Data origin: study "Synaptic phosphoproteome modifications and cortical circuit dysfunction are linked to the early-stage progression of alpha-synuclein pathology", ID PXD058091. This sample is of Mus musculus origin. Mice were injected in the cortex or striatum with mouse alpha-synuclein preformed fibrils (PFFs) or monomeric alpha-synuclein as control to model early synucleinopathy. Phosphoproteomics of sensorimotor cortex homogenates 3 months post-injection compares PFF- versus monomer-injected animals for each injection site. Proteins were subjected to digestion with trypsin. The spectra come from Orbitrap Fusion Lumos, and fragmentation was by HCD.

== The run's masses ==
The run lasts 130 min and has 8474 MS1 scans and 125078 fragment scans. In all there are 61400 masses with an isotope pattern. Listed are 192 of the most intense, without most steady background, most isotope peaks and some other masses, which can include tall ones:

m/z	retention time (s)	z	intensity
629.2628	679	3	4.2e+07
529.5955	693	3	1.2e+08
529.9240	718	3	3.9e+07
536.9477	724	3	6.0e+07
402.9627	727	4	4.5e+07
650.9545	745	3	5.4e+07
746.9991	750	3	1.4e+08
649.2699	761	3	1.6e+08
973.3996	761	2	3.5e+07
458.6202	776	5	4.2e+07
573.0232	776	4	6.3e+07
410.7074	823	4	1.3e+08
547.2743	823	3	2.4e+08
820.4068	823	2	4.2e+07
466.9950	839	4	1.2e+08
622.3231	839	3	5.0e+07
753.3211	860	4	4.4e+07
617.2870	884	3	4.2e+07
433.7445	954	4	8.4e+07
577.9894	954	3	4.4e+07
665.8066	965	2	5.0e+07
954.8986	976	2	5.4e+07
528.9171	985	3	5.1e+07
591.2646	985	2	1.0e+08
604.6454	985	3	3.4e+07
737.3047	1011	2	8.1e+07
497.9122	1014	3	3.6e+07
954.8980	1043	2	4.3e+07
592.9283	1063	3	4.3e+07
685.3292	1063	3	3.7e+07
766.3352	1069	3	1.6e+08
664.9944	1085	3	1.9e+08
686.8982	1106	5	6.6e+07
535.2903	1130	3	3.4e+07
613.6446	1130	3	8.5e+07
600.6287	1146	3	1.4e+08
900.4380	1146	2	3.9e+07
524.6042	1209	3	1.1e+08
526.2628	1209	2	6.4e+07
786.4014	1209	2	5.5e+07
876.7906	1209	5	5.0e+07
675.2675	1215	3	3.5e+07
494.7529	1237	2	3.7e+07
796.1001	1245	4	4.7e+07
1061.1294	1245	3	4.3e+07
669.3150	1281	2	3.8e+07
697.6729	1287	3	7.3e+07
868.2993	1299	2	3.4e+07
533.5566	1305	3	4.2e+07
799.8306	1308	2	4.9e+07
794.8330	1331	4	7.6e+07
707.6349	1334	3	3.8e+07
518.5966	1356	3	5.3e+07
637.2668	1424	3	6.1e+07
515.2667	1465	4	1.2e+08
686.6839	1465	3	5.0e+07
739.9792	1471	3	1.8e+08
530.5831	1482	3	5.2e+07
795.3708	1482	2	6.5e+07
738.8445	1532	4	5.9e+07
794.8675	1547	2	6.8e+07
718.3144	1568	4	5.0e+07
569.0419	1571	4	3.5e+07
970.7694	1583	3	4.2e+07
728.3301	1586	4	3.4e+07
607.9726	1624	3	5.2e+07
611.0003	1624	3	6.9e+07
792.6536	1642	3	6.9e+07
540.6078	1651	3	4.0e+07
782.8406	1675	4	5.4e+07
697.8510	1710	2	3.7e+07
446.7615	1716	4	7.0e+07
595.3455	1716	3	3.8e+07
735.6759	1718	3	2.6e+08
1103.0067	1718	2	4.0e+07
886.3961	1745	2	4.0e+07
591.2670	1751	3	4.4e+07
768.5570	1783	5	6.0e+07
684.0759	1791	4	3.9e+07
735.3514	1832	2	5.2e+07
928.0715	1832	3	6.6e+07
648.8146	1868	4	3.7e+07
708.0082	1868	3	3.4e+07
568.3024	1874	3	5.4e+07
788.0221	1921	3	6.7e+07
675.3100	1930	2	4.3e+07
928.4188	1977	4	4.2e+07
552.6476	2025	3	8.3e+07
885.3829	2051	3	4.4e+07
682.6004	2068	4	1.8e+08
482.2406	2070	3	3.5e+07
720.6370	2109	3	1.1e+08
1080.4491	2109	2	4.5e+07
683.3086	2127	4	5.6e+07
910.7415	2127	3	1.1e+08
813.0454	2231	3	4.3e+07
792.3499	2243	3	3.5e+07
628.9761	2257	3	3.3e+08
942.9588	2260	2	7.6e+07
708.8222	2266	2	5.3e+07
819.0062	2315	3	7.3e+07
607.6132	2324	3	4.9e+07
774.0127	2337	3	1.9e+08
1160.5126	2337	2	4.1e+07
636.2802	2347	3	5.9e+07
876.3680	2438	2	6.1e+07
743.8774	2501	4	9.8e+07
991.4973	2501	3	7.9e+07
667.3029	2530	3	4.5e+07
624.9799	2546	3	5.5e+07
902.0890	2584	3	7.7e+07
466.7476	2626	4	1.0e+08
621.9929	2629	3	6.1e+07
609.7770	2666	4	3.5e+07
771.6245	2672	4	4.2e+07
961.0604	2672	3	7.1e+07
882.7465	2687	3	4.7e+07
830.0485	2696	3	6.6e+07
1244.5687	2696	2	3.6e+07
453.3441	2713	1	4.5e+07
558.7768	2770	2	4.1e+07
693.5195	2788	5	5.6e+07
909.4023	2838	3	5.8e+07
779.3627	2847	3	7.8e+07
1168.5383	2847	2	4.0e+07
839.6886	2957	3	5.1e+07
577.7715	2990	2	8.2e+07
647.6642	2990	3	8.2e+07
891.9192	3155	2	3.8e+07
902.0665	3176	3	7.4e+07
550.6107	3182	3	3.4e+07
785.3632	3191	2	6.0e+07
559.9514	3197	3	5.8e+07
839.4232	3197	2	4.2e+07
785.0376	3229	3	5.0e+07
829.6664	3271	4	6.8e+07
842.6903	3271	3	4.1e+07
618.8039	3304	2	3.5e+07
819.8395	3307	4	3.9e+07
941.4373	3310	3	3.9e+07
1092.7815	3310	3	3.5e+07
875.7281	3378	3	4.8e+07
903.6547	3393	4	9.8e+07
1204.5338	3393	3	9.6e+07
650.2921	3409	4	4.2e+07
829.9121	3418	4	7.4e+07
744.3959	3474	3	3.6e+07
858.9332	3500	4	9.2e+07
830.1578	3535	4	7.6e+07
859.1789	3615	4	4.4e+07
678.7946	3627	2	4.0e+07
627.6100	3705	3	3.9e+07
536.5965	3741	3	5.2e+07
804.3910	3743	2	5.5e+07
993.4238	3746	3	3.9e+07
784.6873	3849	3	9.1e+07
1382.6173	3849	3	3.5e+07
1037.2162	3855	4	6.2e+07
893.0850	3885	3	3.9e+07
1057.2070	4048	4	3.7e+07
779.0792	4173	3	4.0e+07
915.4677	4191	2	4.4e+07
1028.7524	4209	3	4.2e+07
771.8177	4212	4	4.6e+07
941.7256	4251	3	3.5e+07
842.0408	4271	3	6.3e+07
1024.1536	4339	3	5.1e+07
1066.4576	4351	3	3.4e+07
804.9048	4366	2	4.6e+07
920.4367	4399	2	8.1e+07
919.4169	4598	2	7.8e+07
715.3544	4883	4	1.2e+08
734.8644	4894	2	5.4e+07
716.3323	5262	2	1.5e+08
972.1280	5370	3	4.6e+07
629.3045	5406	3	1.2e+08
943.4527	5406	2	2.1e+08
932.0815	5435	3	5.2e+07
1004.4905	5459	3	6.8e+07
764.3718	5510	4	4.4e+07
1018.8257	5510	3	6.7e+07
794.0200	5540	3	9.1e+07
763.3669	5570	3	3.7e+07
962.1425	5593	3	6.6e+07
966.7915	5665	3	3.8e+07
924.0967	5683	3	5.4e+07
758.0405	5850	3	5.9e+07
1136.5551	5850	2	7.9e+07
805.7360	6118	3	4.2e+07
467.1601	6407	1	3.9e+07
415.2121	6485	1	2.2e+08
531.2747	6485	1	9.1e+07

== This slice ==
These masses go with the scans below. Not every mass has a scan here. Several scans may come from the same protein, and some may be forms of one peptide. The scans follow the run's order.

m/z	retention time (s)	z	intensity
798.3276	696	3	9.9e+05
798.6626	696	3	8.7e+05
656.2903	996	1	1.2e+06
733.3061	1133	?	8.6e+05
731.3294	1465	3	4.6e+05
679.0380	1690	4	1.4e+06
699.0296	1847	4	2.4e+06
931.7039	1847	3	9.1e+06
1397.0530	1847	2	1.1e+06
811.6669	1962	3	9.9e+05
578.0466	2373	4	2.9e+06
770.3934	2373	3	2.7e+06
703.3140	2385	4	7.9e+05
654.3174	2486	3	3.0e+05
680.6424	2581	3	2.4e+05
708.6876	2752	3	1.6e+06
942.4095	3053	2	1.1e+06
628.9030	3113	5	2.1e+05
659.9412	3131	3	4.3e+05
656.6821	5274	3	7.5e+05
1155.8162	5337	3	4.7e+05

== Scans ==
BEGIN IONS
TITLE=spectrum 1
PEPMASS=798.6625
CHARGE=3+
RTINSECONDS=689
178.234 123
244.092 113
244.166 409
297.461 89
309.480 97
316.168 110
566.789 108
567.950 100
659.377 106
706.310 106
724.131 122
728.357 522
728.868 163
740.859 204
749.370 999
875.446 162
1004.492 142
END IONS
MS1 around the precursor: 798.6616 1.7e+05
Peak labels: y2 at 244.17 | y6 at 659.38 | y8 at 875.45 | y9 at 1004.49 | b6 at 706.31
Peptide: MSEKETSS[+79.9663]GEDQESESKAEPK via the M+1 peak
Confidence in the match: 40%
Lower-ranked matches: MSEKETS[+79.9663]SGEDQESESKAEPK via the M+1 peak (40%); MS[+79.9663]EKETSSGEDQESESKAEPK via the M+1 peak (5%)
Protein: Rab effector MyRIP (Myrip, Q8K3I4)

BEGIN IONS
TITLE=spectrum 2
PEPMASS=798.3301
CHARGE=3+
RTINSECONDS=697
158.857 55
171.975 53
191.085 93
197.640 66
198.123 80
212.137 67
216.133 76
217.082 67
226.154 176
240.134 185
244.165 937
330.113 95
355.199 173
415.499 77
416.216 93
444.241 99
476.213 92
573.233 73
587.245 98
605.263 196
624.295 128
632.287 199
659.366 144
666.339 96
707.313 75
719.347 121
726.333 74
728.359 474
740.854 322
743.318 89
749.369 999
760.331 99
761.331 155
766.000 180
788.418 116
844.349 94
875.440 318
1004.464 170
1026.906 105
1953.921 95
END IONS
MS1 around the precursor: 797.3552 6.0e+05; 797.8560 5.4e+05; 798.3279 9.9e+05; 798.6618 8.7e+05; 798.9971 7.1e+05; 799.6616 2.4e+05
Peak labels: y2 at 244.17 | y4 at 444.24 | y6 at 659.37 | y7 at 788.42 | y8 at 875.44 | y11^2 at 624.30 | y15^2 at 844.35 | b4 at 476.21 | b5 at 605.26 | y2-18 at 226.15 | y3-18 at 355.20 | b3-18 at 330.11 | b5-18 at 587.25 | a2 at 191.09 | internal-ESKA at 416.22
Peptide: MSEKETS[+79.9663]SGEDQESESKAEPK
Confidence in the match: 40%
Lower-ranked matches: MSEKETSS[+79.9663]GEDQESESKAEPK (35%); MSEKET[+79.9663]SSGEDQESESKAEPK (15%)
Protein: Rab effector MyRIP (Myrip, Q8K3I4)

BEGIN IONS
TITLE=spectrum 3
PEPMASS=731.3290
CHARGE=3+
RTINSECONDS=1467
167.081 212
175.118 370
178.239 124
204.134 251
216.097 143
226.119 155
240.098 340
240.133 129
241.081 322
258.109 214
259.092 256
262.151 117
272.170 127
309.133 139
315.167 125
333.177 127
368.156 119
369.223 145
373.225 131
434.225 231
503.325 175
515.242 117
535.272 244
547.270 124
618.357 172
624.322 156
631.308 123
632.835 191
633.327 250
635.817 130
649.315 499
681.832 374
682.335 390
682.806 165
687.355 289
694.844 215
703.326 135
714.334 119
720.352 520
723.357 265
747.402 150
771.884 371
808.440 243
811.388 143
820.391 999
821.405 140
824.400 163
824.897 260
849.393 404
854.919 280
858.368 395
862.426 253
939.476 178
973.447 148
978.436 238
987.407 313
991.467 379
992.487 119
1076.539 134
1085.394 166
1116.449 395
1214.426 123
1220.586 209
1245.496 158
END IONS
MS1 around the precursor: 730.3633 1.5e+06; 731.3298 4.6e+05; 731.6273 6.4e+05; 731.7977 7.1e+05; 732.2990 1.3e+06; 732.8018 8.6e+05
Peak labels: y1 at 175.12 | y2 at 272.17 | y5 at 624.32 | y7 at 808.44 | y8 at 939.48 | y9 at 1076.54 | y11 at 1220.59 | y13^2 at 694.84 | y14^2 at 723.36 | y15^2 at 771.88 | b2 at 258.11 | b11 at 1116.45 | y17-98^2 at 854.92 | b2-18 at 240.10 | b2-17 at 241.08 | b3-18 at 368.16 | internal-AGS at 216.10 | internal-GPA at 226.12
Peptide: EQQPS[+79.9663]PGPAGSHMAISHQPR
Confidence in the match: 99%
Protein: Isoform 2 of 1-phosphatidylinositol 4,5-bisphosphate phosphodiesterase eta-2 (Plch2, A2AP18-2) (or a close relative)

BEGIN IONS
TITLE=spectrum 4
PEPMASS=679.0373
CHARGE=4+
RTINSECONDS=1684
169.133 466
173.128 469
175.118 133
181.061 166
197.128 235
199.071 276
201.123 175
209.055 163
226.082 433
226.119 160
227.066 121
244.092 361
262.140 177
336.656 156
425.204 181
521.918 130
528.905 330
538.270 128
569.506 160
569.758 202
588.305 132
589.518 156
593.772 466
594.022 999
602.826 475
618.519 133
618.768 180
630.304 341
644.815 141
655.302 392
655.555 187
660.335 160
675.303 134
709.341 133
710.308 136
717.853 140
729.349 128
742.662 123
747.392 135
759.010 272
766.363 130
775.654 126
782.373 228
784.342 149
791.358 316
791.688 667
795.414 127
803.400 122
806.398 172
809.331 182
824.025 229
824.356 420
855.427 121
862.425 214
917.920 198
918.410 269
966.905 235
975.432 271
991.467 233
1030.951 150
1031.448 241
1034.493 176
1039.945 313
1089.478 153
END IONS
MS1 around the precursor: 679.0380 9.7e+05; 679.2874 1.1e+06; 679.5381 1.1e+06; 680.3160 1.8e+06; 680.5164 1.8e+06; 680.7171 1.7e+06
Peak labels: y2 at 262.14 | y3 at 425.20 | y7 at 806.40 | y10^2 at 602.83 | y11^2 at 660.34 | y12^2 at 717.85 | y13^2 at 782.37 | y13^3 at 521.92 | y16^2 at 966.91 | y21^3 at 824.03 | b2 at 244.09 | y16-98^2 at 917.92 | y17-98^2 at 975.43 | y18-98^2 at 1039.95 | y19-98^2 at 1089.48 | b2-18 at 226.08 | b2-17 at 227.07 | y21^3 13C at 824.36
Peptide: ENPPVEDS[+79.9663]SDEDDKRNPGNLYDK
Confidence in the match: 50%
Lower-ranked matches: ENPPVEDSS[+79.9663]DEDDKRNPGNLYDK (45%)
Protein: Dolichyl-diphosphooligosaccharide--protein glycosyltransferase subunit STT3B (Stt3b, Q3TDQ1)

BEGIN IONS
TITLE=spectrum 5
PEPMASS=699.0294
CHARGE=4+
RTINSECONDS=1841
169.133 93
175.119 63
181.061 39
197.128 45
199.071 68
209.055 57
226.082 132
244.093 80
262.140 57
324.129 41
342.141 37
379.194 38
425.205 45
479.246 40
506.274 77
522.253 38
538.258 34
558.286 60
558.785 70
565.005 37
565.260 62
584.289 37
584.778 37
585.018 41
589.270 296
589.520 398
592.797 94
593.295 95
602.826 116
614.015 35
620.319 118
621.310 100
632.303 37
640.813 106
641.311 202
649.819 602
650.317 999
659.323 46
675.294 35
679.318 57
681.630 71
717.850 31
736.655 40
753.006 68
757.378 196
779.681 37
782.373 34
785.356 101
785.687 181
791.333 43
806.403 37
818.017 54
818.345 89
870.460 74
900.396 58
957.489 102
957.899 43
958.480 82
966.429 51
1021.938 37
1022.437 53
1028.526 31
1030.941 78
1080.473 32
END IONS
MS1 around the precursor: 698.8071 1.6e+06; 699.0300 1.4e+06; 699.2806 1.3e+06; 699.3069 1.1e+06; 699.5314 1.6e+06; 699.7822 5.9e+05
Peak labels: y2 at 262.14 | y3 at 425.21 | y7 at 806.40 | y10^2 at 602.83 | y12^2 at 717.85 | y13^2 at 782.37 | b2 at 244.09 | y16-98^2 at 957.90 | b2-18 at 226.08
Peptide: ENPPVEDS[+79.9663]S[+79.9663]DEDDKRNPGNLYDK
Confidence in the match: 90%
Protein: Dolichyl-diphosphooligosaccharide--protein glycosyltransferase subunit STT3B (Stt3b, Q3TDQ1)

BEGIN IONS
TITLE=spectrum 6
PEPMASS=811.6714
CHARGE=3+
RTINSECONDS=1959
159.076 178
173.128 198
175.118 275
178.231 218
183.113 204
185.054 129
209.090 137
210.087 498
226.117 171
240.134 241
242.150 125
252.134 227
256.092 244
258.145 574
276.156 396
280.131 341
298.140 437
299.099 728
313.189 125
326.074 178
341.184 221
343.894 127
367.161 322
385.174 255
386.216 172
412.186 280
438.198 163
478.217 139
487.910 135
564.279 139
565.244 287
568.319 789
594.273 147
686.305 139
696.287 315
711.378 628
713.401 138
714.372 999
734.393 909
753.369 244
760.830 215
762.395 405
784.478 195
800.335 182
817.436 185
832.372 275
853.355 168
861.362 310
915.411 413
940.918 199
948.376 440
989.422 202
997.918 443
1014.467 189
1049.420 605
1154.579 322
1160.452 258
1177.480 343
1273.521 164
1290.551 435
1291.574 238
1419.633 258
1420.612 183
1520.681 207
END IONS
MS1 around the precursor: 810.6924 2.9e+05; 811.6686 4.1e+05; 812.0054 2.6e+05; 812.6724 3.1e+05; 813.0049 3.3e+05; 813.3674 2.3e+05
Peak labels: y2 at 276.16 | y4 at 478.22 | y5 at 565.24 | y6 at 696.29 | y8 at 948.38 | y9 at 1049.42 | y10 at 1177.48 | y11 at 1290.55 | y12 at 1419.63 | y13 at 1520.68 | y13^2 at 760.83 | y15^2 at 861.36 | y18^2 at 997.92 | b2 at 159.08 | b3 at 326.07 | y2-18 at 258.15 | y10-17 at 1160.45 | y11-17 at 1273.52 | y18-17^2 at 989.42 | b4-98 at 341.18
Peptide: ASS[+79.9663]IDSASNTELQTHDMSSDEK
Confidence in the match: 70%
Lower-ranked matches: AS[+79.9663]SIDSASNTELQTHDMSSDEK (20%)
Protein: Lipopolysaccharide-responsive and beige-like anchor protein (Lrba, Q9ESE1)

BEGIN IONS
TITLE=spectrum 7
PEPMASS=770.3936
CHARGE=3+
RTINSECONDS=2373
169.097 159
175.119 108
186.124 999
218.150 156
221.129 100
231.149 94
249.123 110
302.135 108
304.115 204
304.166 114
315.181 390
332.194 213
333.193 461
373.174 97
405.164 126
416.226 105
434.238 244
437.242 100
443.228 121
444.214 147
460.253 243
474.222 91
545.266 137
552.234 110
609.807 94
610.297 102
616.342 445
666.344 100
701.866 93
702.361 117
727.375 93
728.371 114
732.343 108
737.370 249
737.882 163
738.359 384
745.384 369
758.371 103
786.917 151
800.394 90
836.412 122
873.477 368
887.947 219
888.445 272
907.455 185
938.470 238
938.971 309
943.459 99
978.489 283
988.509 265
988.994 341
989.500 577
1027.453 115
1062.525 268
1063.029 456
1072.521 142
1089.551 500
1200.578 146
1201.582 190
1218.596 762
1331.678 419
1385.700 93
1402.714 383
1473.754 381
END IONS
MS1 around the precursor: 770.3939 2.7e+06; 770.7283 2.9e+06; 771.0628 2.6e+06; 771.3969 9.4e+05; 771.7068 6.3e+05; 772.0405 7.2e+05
Peak labels: y2 at 218.15 | y3 at 332.19 | y4 at 460.25 | y6 at 616.34 | y7 at 745.38 | y8 at 873.48 | y8^2 at 437.24 | y9 at 988.51 | y10 at 1089.55 | y11 at 1218.60 | y11^2 at 609.81 | y12 at 1331.68 | y12^2 at 666.34 | y13 at 1402.71 | y13^2 at 701.87 | y14 at 1473.75 | y14^2 at 737.37 | y15^2 at 786.92 | y17^2 at 887.95 | y18^2 at 938.47 | y19^2 at 988.99 | y20^2 at 1062.53 | b2 at 186.12 | b3 at 333.19 | b4 at 434.24 | b8 at 836.41 | b9 at 907.46 | b10 at 978.49 | b19^2 at 989.50 | y4-17 at 443.23 | y7-18 at 727.38 | y10-17 at 1072.52 | y11-18 at 1200.58 | y11-17 at 1201.58 | y13-17 at 1385.70 | b2-17 at 169.10 | b3-18 at 315.18 | b4-18 at 416.23 | internal-FT-28 at 221.13 | internal-FT at 249.12 | internal-SDV at 302.14 | internal-TSD at 304.12 | internal-DKE at 373.17 | internal-TTSD at 405.16 | internal-ETDK at 474.22 | y17^2 13C at 888.45 | y18^2 13C at 938.97 | y20^2 13C at 1063.03
Peptide: GKFTTSDVAAIETDKEGVQNAK
Confidence in the match: 99%
Protein: Hexokinase-1 (Hk1, P17710)

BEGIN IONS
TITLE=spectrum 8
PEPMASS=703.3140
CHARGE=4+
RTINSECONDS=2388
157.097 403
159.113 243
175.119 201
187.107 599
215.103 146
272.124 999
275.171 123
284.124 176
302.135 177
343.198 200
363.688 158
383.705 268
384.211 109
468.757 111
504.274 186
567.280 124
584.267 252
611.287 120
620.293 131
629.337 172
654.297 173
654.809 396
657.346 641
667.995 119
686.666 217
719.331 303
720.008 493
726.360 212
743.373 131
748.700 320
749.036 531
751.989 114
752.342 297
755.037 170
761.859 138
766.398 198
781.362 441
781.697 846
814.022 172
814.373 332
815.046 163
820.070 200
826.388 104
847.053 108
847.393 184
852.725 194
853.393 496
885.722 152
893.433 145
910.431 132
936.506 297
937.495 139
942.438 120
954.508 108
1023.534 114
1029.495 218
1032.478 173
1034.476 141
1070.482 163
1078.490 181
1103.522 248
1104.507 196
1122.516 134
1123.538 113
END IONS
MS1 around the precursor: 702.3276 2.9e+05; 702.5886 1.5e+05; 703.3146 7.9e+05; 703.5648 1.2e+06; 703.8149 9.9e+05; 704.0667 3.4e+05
Peak labels: y1 at 175.12 | y5 at 657.35 | y8 at 1034.48 | y18^3 at 751.99 | y20^3 at 814.02 | y21^3 at 847.05 | b2 at 157.10 | b3 at 272.12 | y6-98 at 726.36 | y6-98^2 at 363.69 | y8-98 at 936.51 | y8-98^2 at 468.76 | y9-98 at 1103.52 | y15-98^2 at 942.44 | b11-17 at 1078.49 | internal-DVS-18 at 284.12 | internal-DVS at 302.14 | internal-VSVG at 343.20 | y21^3 13C at 847.39
Peptide: GVDVSVGSQHEDRKDS[+79.9663]PIS[+79.9663]PHFTR
Confidence in the match: 65%
Lower-ranked matches: GVDVSVGS[+79.9663]QHEDRKDSPIS[+79.9663]PHFTR (20%)
Protein: Lipopolysaccharide-responsive and beige-like anchor protein (Lrba, Q9ESE1)

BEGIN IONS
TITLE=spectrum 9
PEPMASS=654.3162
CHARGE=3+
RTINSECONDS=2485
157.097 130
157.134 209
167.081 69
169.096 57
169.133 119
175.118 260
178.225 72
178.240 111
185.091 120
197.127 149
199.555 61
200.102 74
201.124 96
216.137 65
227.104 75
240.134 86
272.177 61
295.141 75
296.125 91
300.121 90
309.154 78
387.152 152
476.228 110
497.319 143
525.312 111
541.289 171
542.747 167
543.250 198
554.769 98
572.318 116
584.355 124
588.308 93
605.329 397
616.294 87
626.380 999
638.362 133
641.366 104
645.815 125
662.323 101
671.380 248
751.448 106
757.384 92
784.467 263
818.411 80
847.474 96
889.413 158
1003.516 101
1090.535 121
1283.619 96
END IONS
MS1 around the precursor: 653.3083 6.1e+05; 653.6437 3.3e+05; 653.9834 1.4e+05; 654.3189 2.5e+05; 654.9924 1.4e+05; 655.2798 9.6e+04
Peak labels: y1 at 175.12 | y4 at 497.32 | y5 at 584.36 | y6 at 671.38 | y7 at 784.47 | b2 at 185.09 | b4 at 387.15 | y10-98^2 at 525.31 | y12-98^2 at 638.36 | b2-18 at 167.08 | a2 at 157.10 | internal-PSD at 300.12
Peptide: SPSDLSPES[+79.9663]PVLSSPPKR via the M+1 peak
Confidence in the match: 90%
Protein: Stathmin-3 (Stmn3, O70166)

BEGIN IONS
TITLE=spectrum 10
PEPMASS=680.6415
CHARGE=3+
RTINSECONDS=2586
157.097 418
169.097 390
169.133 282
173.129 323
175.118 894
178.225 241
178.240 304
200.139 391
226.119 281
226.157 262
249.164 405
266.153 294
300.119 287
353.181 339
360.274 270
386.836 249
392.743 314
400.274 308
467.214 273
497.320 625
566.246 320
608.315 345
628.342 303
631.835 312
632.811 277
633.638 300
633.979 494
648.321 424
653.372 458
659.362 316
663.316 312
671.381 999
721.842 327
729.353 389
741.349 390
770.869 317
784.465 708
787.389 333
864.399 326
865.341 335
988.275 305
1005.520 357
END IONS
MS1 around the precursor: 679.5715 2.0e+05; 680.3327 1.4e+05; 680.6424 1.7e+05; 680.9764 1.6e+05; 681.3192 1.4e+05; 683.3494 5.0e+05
Peak labels: y1 at 175.12 | y3 at 400.27 | y4 at 497.32 | y4^2 at 249.16 | y6 at 671.38 | y7 at 784.47 | y7^2 at 392.74 | y14^2 at 787.39 | y6-18 at 653.37 | y13-18^2 at 721.84 | internal-PSD at 300.12
Peptide: S[+79.9663]PSDLS[+79.9663]PESPVLSSPPKR
Confidence in the match: 35%
Lower-ranked matches: S[+79.9663]PSDLSPES[+79.9663]PVLSSPPKR (25%); SPSDLS[+79.9663]PES[+79.9663]PVLSSPPKR (15%)
Protein: Stathmin-3 (Stmn3, O70166), if the peptide is right

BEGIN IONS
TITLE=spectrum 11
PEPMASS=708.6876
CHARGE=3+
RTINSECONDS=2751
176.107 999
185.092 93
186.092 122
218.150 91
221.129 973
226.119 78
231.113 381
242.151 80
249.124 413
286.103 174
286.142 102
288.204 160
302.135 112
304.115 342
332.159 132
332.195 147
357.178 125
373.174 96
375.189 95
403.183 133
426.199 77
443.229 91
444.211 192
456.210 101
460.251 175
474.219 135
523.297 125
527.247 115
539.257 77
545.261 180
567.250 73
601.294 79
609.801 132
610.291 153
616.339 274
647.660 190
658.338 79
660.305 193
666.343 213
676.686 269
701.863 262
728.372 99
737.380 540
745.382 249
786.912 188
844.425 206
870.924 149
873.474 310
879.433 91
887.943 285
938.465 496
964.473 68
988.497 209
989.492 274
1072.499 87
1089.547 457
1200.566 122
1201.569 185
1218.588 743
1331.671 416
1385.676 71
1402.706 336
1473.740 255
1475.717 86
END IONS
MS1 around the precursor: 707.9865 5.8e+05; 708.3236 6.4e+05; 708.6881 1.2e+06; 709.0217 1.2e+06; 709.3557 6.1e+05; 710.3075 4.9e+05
Relative to scan 7, the neutral mass is about 185.12 Da lighter. Recurring here: scan 7's y12^2, y13, y13^2, y14, y14^2, y15^2, y17^2 and y18^2. Moved by the same mass: scan 7's b4 to 249.12 (b2 here).
Peak labels: y2 at 218.15 | y3 at 332.20 | y4 at 460.25 | y6 at 616.34 | y7 at 745.38 | y8 at 873.47 | y9 at 988.50 | y10 at 1089.55 | y11 at 1218.59 | y11^2 at 609.80 | y12 at 1331.67 | y12^2 at 666.34 | y13 at 1402.71 | y13^2 at 701.86 | y14 at 1473.74 | y14^2 at 737.38 | y15^2 at 786.91 | y16^2 at 844.43 | y17^2 at 887.94 | y18^2 at 938.47 | b2 at 249.12 | y4-17 at 443.23 | y11-18 at 1200.57 | y11-17 at 1201.57 | y11-17^2 at 601.29 | y13-17 at 1385.68 | y17-17^2 at 879.43 | b2-18 at 231.11 | b3-18 at 332.16 | a2 at 221.13 | internal-VAA at 242.15 | internal-TSD-18 at 286.10 | internal-SDV at 302.14 | internal-TSD at 304.12 | internal-DVAA at 357.18 | internal-DKE at 373.17 | internal-TSDV at 403.18 | internal-ETDK at 474.22
Peptide: FTTSDVAAIETDKEGVQNAK
Confidence in the match: 99%
Protein: Hexokinase-1 (Hk1, P17710)

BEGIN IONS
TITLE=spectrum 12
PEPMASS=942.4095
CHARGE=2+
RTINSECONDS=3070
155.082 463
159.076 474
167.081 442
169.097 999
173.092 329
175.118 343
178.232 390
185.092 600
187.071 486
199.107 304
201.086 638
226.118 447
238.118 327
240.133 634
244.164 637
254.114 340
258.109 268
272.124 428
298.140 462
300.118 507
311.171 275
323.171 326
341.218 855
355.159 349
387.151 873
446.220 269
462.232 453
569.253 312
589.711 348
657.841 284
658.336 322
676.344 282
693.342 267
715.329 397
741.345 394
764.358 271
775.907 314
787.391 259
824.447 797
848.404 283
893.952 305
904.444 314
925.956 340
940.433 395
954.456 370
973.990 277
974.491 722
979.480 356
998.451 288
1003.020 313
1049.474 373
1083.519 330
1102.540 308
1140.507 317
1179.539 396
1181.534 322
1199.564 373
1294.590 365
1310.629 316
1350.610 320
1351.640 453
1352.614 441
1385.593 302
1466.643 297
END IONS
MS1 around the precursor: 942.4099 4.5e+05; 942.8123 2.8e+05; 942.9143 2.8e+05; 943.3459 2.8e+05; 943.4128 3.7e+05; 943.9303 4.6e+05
Peak labels: y2 at 244.16 | y3 at 341.22 | y8 at 904.44 | b2 at 185.09 | b3 at 272.12 | b4 at 387.15 | y11-98 at 1199.56 | b2-18 at 167.08 | b3-18 at 254.11 | b6-18 at 569.25 | internal-PSD at 300.12
Peptide: SPSDLSPES[+79.9663]PVLSS[+79.9663]PPK
Confidence in the match: 55%
Lower-ranked matches: SPSDLS[+79.9663]PESPVLSS[+79.9663]PPK (25%); SPSDLSPES[+79.9663]PVLS[+79.9663]SPPK (15%); SPSDLS[+79.9663]PESPVLS[+79.9663]SPPK (5%)
Protein: Stathmin-3 (Stmn3, O70166)

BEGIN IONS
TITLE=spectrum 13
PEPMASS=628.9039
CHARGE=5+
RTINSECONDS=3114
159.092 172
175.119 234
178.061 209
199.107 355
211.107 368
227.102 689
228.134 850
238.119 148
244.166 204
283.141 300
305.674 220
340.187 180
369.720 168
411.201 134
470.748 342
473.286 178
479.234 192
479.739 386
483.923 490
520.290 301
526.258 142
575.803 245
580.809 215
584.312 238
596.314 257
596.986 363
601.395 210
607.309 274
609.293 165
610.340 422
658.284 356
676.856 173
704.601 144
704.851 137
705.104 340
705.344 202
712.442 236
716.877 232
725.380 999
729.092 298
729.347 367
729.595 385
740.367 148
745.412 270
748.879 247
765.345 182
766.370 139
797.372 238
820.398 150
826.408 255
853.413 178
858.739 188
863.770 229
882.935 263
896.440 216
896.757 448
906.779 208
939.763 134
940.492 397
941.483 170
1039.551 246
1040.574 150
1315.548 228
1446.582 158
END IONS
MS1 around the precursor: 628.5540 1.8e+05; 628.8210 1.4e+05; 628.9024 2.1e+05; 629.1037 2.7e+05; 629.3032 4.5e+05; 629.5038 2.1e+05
Peak labels: y1 at 175.12 | y4 at 473.29 | y5 at 610.34 | y5^2 at 305.67 | y6^2 at 369.72 | y8 at 940.49 | y8^2 at 470.75 | y9 at 1039.55 | y9^2 at 520.29 | y10^2 at 584.31 | y12^2 at 676.86 | y13^2 at 725.38 | y13^3 at 483.92 | y16^2 at 882.94 | y22^3 at 858.74 | y23^3 at 896.44 | b2 at 228.13 | y10-17^2 at 575.80 | y13-17^2 at 716.88 | b2-17 at 211.11 | b10-18^2 at 596.31 | b14-98^2 at 797.37 | internal-PE-28 at 199.11 | internal-PE at 227.10 | internal-PGQ at 283.14 | internal-PEI at 340.19 | internal-PGQQ at 411.20
Peptide: VQPEIEELDRS[+79.9663]PSMPGQQVSDKHQLGR
Confidence in the match: 90%
Lower-ranked matches: VQPEIEELDRSPS[+79.9663]MPGQQVSDKHQLGR (10%)
Protein: Synaptotagmin-5 (Syt5, Q9R0N5)

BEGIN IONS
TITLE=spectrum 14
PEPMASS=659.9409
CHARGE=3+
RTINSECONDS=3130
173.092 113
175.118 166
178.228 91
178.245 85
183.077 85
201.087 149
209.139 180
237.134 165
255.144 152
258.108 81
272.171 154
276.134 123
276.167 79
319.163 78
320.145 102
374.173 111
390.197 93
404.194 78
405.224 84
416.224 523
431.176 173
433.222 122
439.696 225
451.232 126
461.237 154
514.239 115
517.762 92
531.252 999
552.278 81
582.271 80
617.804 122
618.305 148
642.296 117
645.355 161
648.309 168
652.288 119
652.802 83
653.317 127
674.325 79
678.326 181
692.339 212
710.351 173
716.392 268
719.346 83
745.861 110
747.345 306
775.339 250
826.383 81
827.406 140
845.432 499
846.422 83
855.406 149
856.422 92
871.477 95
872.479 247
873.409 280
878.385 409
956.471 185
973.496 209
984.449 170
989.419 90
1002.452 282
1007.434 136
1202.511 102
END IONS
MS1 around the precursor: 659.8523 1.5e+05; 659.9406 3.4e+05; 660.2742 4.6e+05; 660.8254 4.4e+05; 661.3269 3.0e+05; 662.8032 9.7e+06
Peak labels: y1 at 175.12 | y2 at 272.17 | y4 at 416.22 | y5 at 531.25 | y6 at 678.33 | b2 at 201.09 | b4 at 451.23 | b5 at 552.28 | b6 at 653.32 | b7 at 710.35 | b8 at 873.41 | b9 at 1002.45 | y2-17 at 255.14 | y7-98 at 747.35 | y7-98^2 at 374.17 | y8-98 at 878.39 | y8-98^2 at 439.70 | y9-98 at 1007.43 | b2-18 at 183.08 | b4-18 at 433.22 | b7-18 at 692.34 | b8-18 at 855.41 | b9-18 at 984.45 | b11-98 at 1202.51 | a2 at 173.09
Peptide: EALHTTGYEMS[+79.9663]FN[+0.9840]GSPR
Confidence in the match: 90%
Protein: Actin-binding LIM protein 3 (Ablim3, Q69ZX8)

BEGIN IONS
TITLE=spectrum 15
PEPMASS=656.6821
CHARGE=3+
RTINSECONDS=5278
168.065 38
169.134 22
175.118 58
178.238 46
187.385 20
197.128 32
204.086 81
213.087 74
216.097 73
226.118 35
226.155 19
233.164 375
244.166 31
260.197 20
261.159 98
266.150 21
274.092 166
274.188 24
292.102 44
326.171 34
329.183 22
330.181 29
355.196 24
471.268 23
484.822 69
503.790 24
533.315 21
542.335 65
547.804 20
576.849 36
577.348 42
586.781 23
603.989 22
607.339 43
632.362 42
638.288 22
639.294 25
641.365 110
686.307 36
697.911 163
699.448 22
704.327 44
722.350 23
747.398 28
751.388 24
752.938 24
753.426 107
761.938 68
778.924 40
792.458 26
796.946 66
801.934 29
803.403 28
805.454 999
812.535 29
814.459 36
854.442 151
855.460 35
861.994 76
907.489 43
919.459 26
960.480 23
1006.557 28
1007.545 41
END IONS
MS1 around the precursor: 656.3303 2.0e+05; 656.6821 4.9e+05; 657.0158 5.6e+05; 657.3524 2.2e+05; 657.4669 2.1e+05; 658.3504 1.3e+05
Peak labels: y1 at 175.12 | y2 at 274.19 | y6 at 699.45 | y7 at 812.54 | y8^2 at 484.82 | y9^2 at 542.34 | y14^2 at 854.44 | b2 at 261.16 | y10-98^2 at 576.85 | y11-98^2 at 641.37 | y12-98^2 at 697.91 | y13-98^2 at 761.94 | y14-98^2 at 805.45 | y15-98^2 at 861.99 | b3-18 at 330.18 | a2 at 233.16 | internal-SQ at 216.10 | internal-LSQ at 329.18 | y10-98^2 13C at 577.35
Peptide: FLSQIES[+79.9663]DRLALLQVR
Confidence in the match: 99%
Protein: Hexokinase-1 (Hk1, P17710) (or a close relative)

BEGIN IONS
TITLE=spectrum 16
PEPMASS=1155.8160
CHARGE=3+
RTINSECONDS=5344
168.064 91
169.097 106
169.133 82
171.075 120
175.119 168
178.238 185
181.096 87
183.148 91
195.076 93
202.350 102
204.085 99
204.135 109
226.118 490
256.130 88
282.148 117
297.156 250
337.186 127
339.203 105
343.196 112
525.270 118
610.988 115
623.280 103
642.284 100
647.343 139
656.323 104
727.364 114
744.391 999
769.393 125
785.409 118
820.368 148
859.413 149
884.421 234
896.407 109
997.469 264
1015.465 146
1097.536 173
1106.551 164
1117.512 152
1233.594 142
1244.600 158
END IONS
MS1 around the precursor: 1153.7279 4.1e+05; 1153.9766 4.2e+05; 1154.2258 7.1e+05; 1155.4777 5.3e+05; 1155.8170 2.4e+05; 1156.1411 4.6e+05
Peak labels: y1 at 175.12 | y5 at 647.34 | y6 at 744.39 | y7 at 859.41 | b7 at 769.39 | b8 at 884.42 | b10 at 1097.54 | b11 at 1244.60 | y6-17 at 727.36 | y9-98 at 1015.47 | internal-PQA at 297.16 | internal-PLQ at 339.20 | internal-PLQGE at 525.27
Peptide: MPLQGELDVNFNPQAAGGETS[+79.9663]DS[+79.9663]SDPEETLR via the M+1 peak
Confidence in the match: 25%
Lower-ranked matches: MPLQGELDVNFNPQAAGGET[+79.9663]SDS[+79.9663]SDPEETLR via the M+1 peak (25%); MPLQGELDVNFNPQAAGGETS[+79.9663]DSS[+79.9663]DPEETLR via the M+1 peak (20%); MPLQGELDVNFNPQAAGGET[+79.9663]SDSS[+79.9663]DPEETLR via the M+1 peak (15%)
Protein: Rab effector MyRIP (Myrip, Q8K3I4)

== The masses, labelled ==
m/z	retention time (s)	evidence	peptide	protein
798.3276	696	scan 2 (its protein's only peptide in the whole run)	MSEKETS[+79.9663]SGEDQESESKAEPK (site uncertain)	Myrip (rests on one peptide)
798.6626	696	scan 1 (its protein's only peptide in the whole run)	MSEKETSS[+79.9663]GEDQESESKAEPK via the M+1 peak (site uncertain)	Myrip (rests on one peptide)
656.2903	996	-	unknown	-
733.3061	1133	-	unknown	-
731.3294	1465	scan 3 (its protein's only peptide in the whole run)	EQQPS[+79.9663]PGPAGSHMAISHQPR	Plch2 (or a close relative) (rests on one peptide)
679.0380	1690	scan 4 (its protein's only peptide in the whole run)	ENPPVEDS[+79.9663]SDEDDKRNPGNLYDK (site uncertain)	Stt3b (rests on one peptide)
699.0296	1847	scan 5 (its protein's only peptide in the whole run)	ENPPVEDS[+79.9663]S[+79.9663]DEDDKRNPGNLYDK	Stt3b (rests on one peptide)
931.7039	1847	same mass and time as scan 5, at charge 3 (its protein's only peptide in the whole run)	ENPPVEDS[+79.9663]S[+79.9663]DEDDKRNPGNLYDK	Stt3b (rests on one peptide)
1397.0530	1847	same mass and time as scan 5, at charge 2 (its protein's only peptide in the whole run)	ENPPVEDS[+79.9663]S[+79.9663]DEDDKRNPGNLYDK	Stt3b (rests on one peptide)
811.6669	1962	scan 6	ASS[+79.9663]IDSASNTELQTHDMSSDEK (site uncertain)	Lrba
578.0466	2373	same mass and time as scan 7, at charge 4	GKFTTSDVAAIETDKEGVQNAK	Hk1
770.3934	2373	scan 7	GKFTTSDVAAIETDKEGVQNAK	Hk1
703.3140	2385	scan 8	GVDVSVGSQHEDRKDS[+79.9663]PIS[+79.9663]PHFTR (site uncertain)	Lrba
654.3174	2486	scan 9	SPSDLSPES[+79.9663]PVLSSPPKR via the M+1 peak	Stmn3
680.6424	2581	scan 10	S[+79.9663]PSDLS[+79.9663]PESPVLSSPPKR (only a guess)	Stmn3, if the peptide is right
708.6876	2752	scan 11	FTTSDVAAIETDKEGVQNAK	Hk1
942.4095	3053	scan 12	SPSDLSPES[+79.9663]PVLSS[+79.9663]PPK (site uncertain)	Stmn3
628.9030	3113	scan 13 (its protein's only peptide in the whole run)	VQPEIEELDRS[+79.9663]PSMPGQQVSDKHQLGR (site uncertain)	Syt5 (rests on one peptide)
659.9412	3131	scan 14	EALHTTGYEMS[+79.9663]FN[+0.9840]GSPR	Ablim3
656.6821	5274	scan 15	FLSQIES[+79.9663]DRLALLQVR	Hk1 (or a close relative)
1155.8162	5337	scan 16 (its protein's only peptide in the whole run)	MPLQGELDVNFNPQAAGGETS[+79.9663]DS[+79.9663]SDPEETLR via the M+1 peak (site uncertain)	Myrip (rests on one peptide)

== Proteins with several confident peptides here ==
- Scans 1, 2 and 16: 2 peptides of Rab effector MyRIP (Myrip, Q8K3I4). These scans cover residues 485-515 and 591-611 of its 856 residues.
- Scans 6 and 8: 2 peptides of Lipopolysaccharide-responsive and beige-like anchor protein (Lrba, Q9ESE1). These scans cover residues 964-987 and 998-1019 of its 2856 residues.
- Scans 7, 11 and 15: 3 peptides of Hexokinase-1 (Hk1, P17710). These scans cover residues 388-409 and 842-857 of its 974 residues. 1 of the peptides could also come from a close relative.
- Scans 9 and 12: 2 peptides of Stathmin-3 (Stmn3, O70166). These scans cover residues 60-77 of its 180 residues. Scan 10 may belong here too.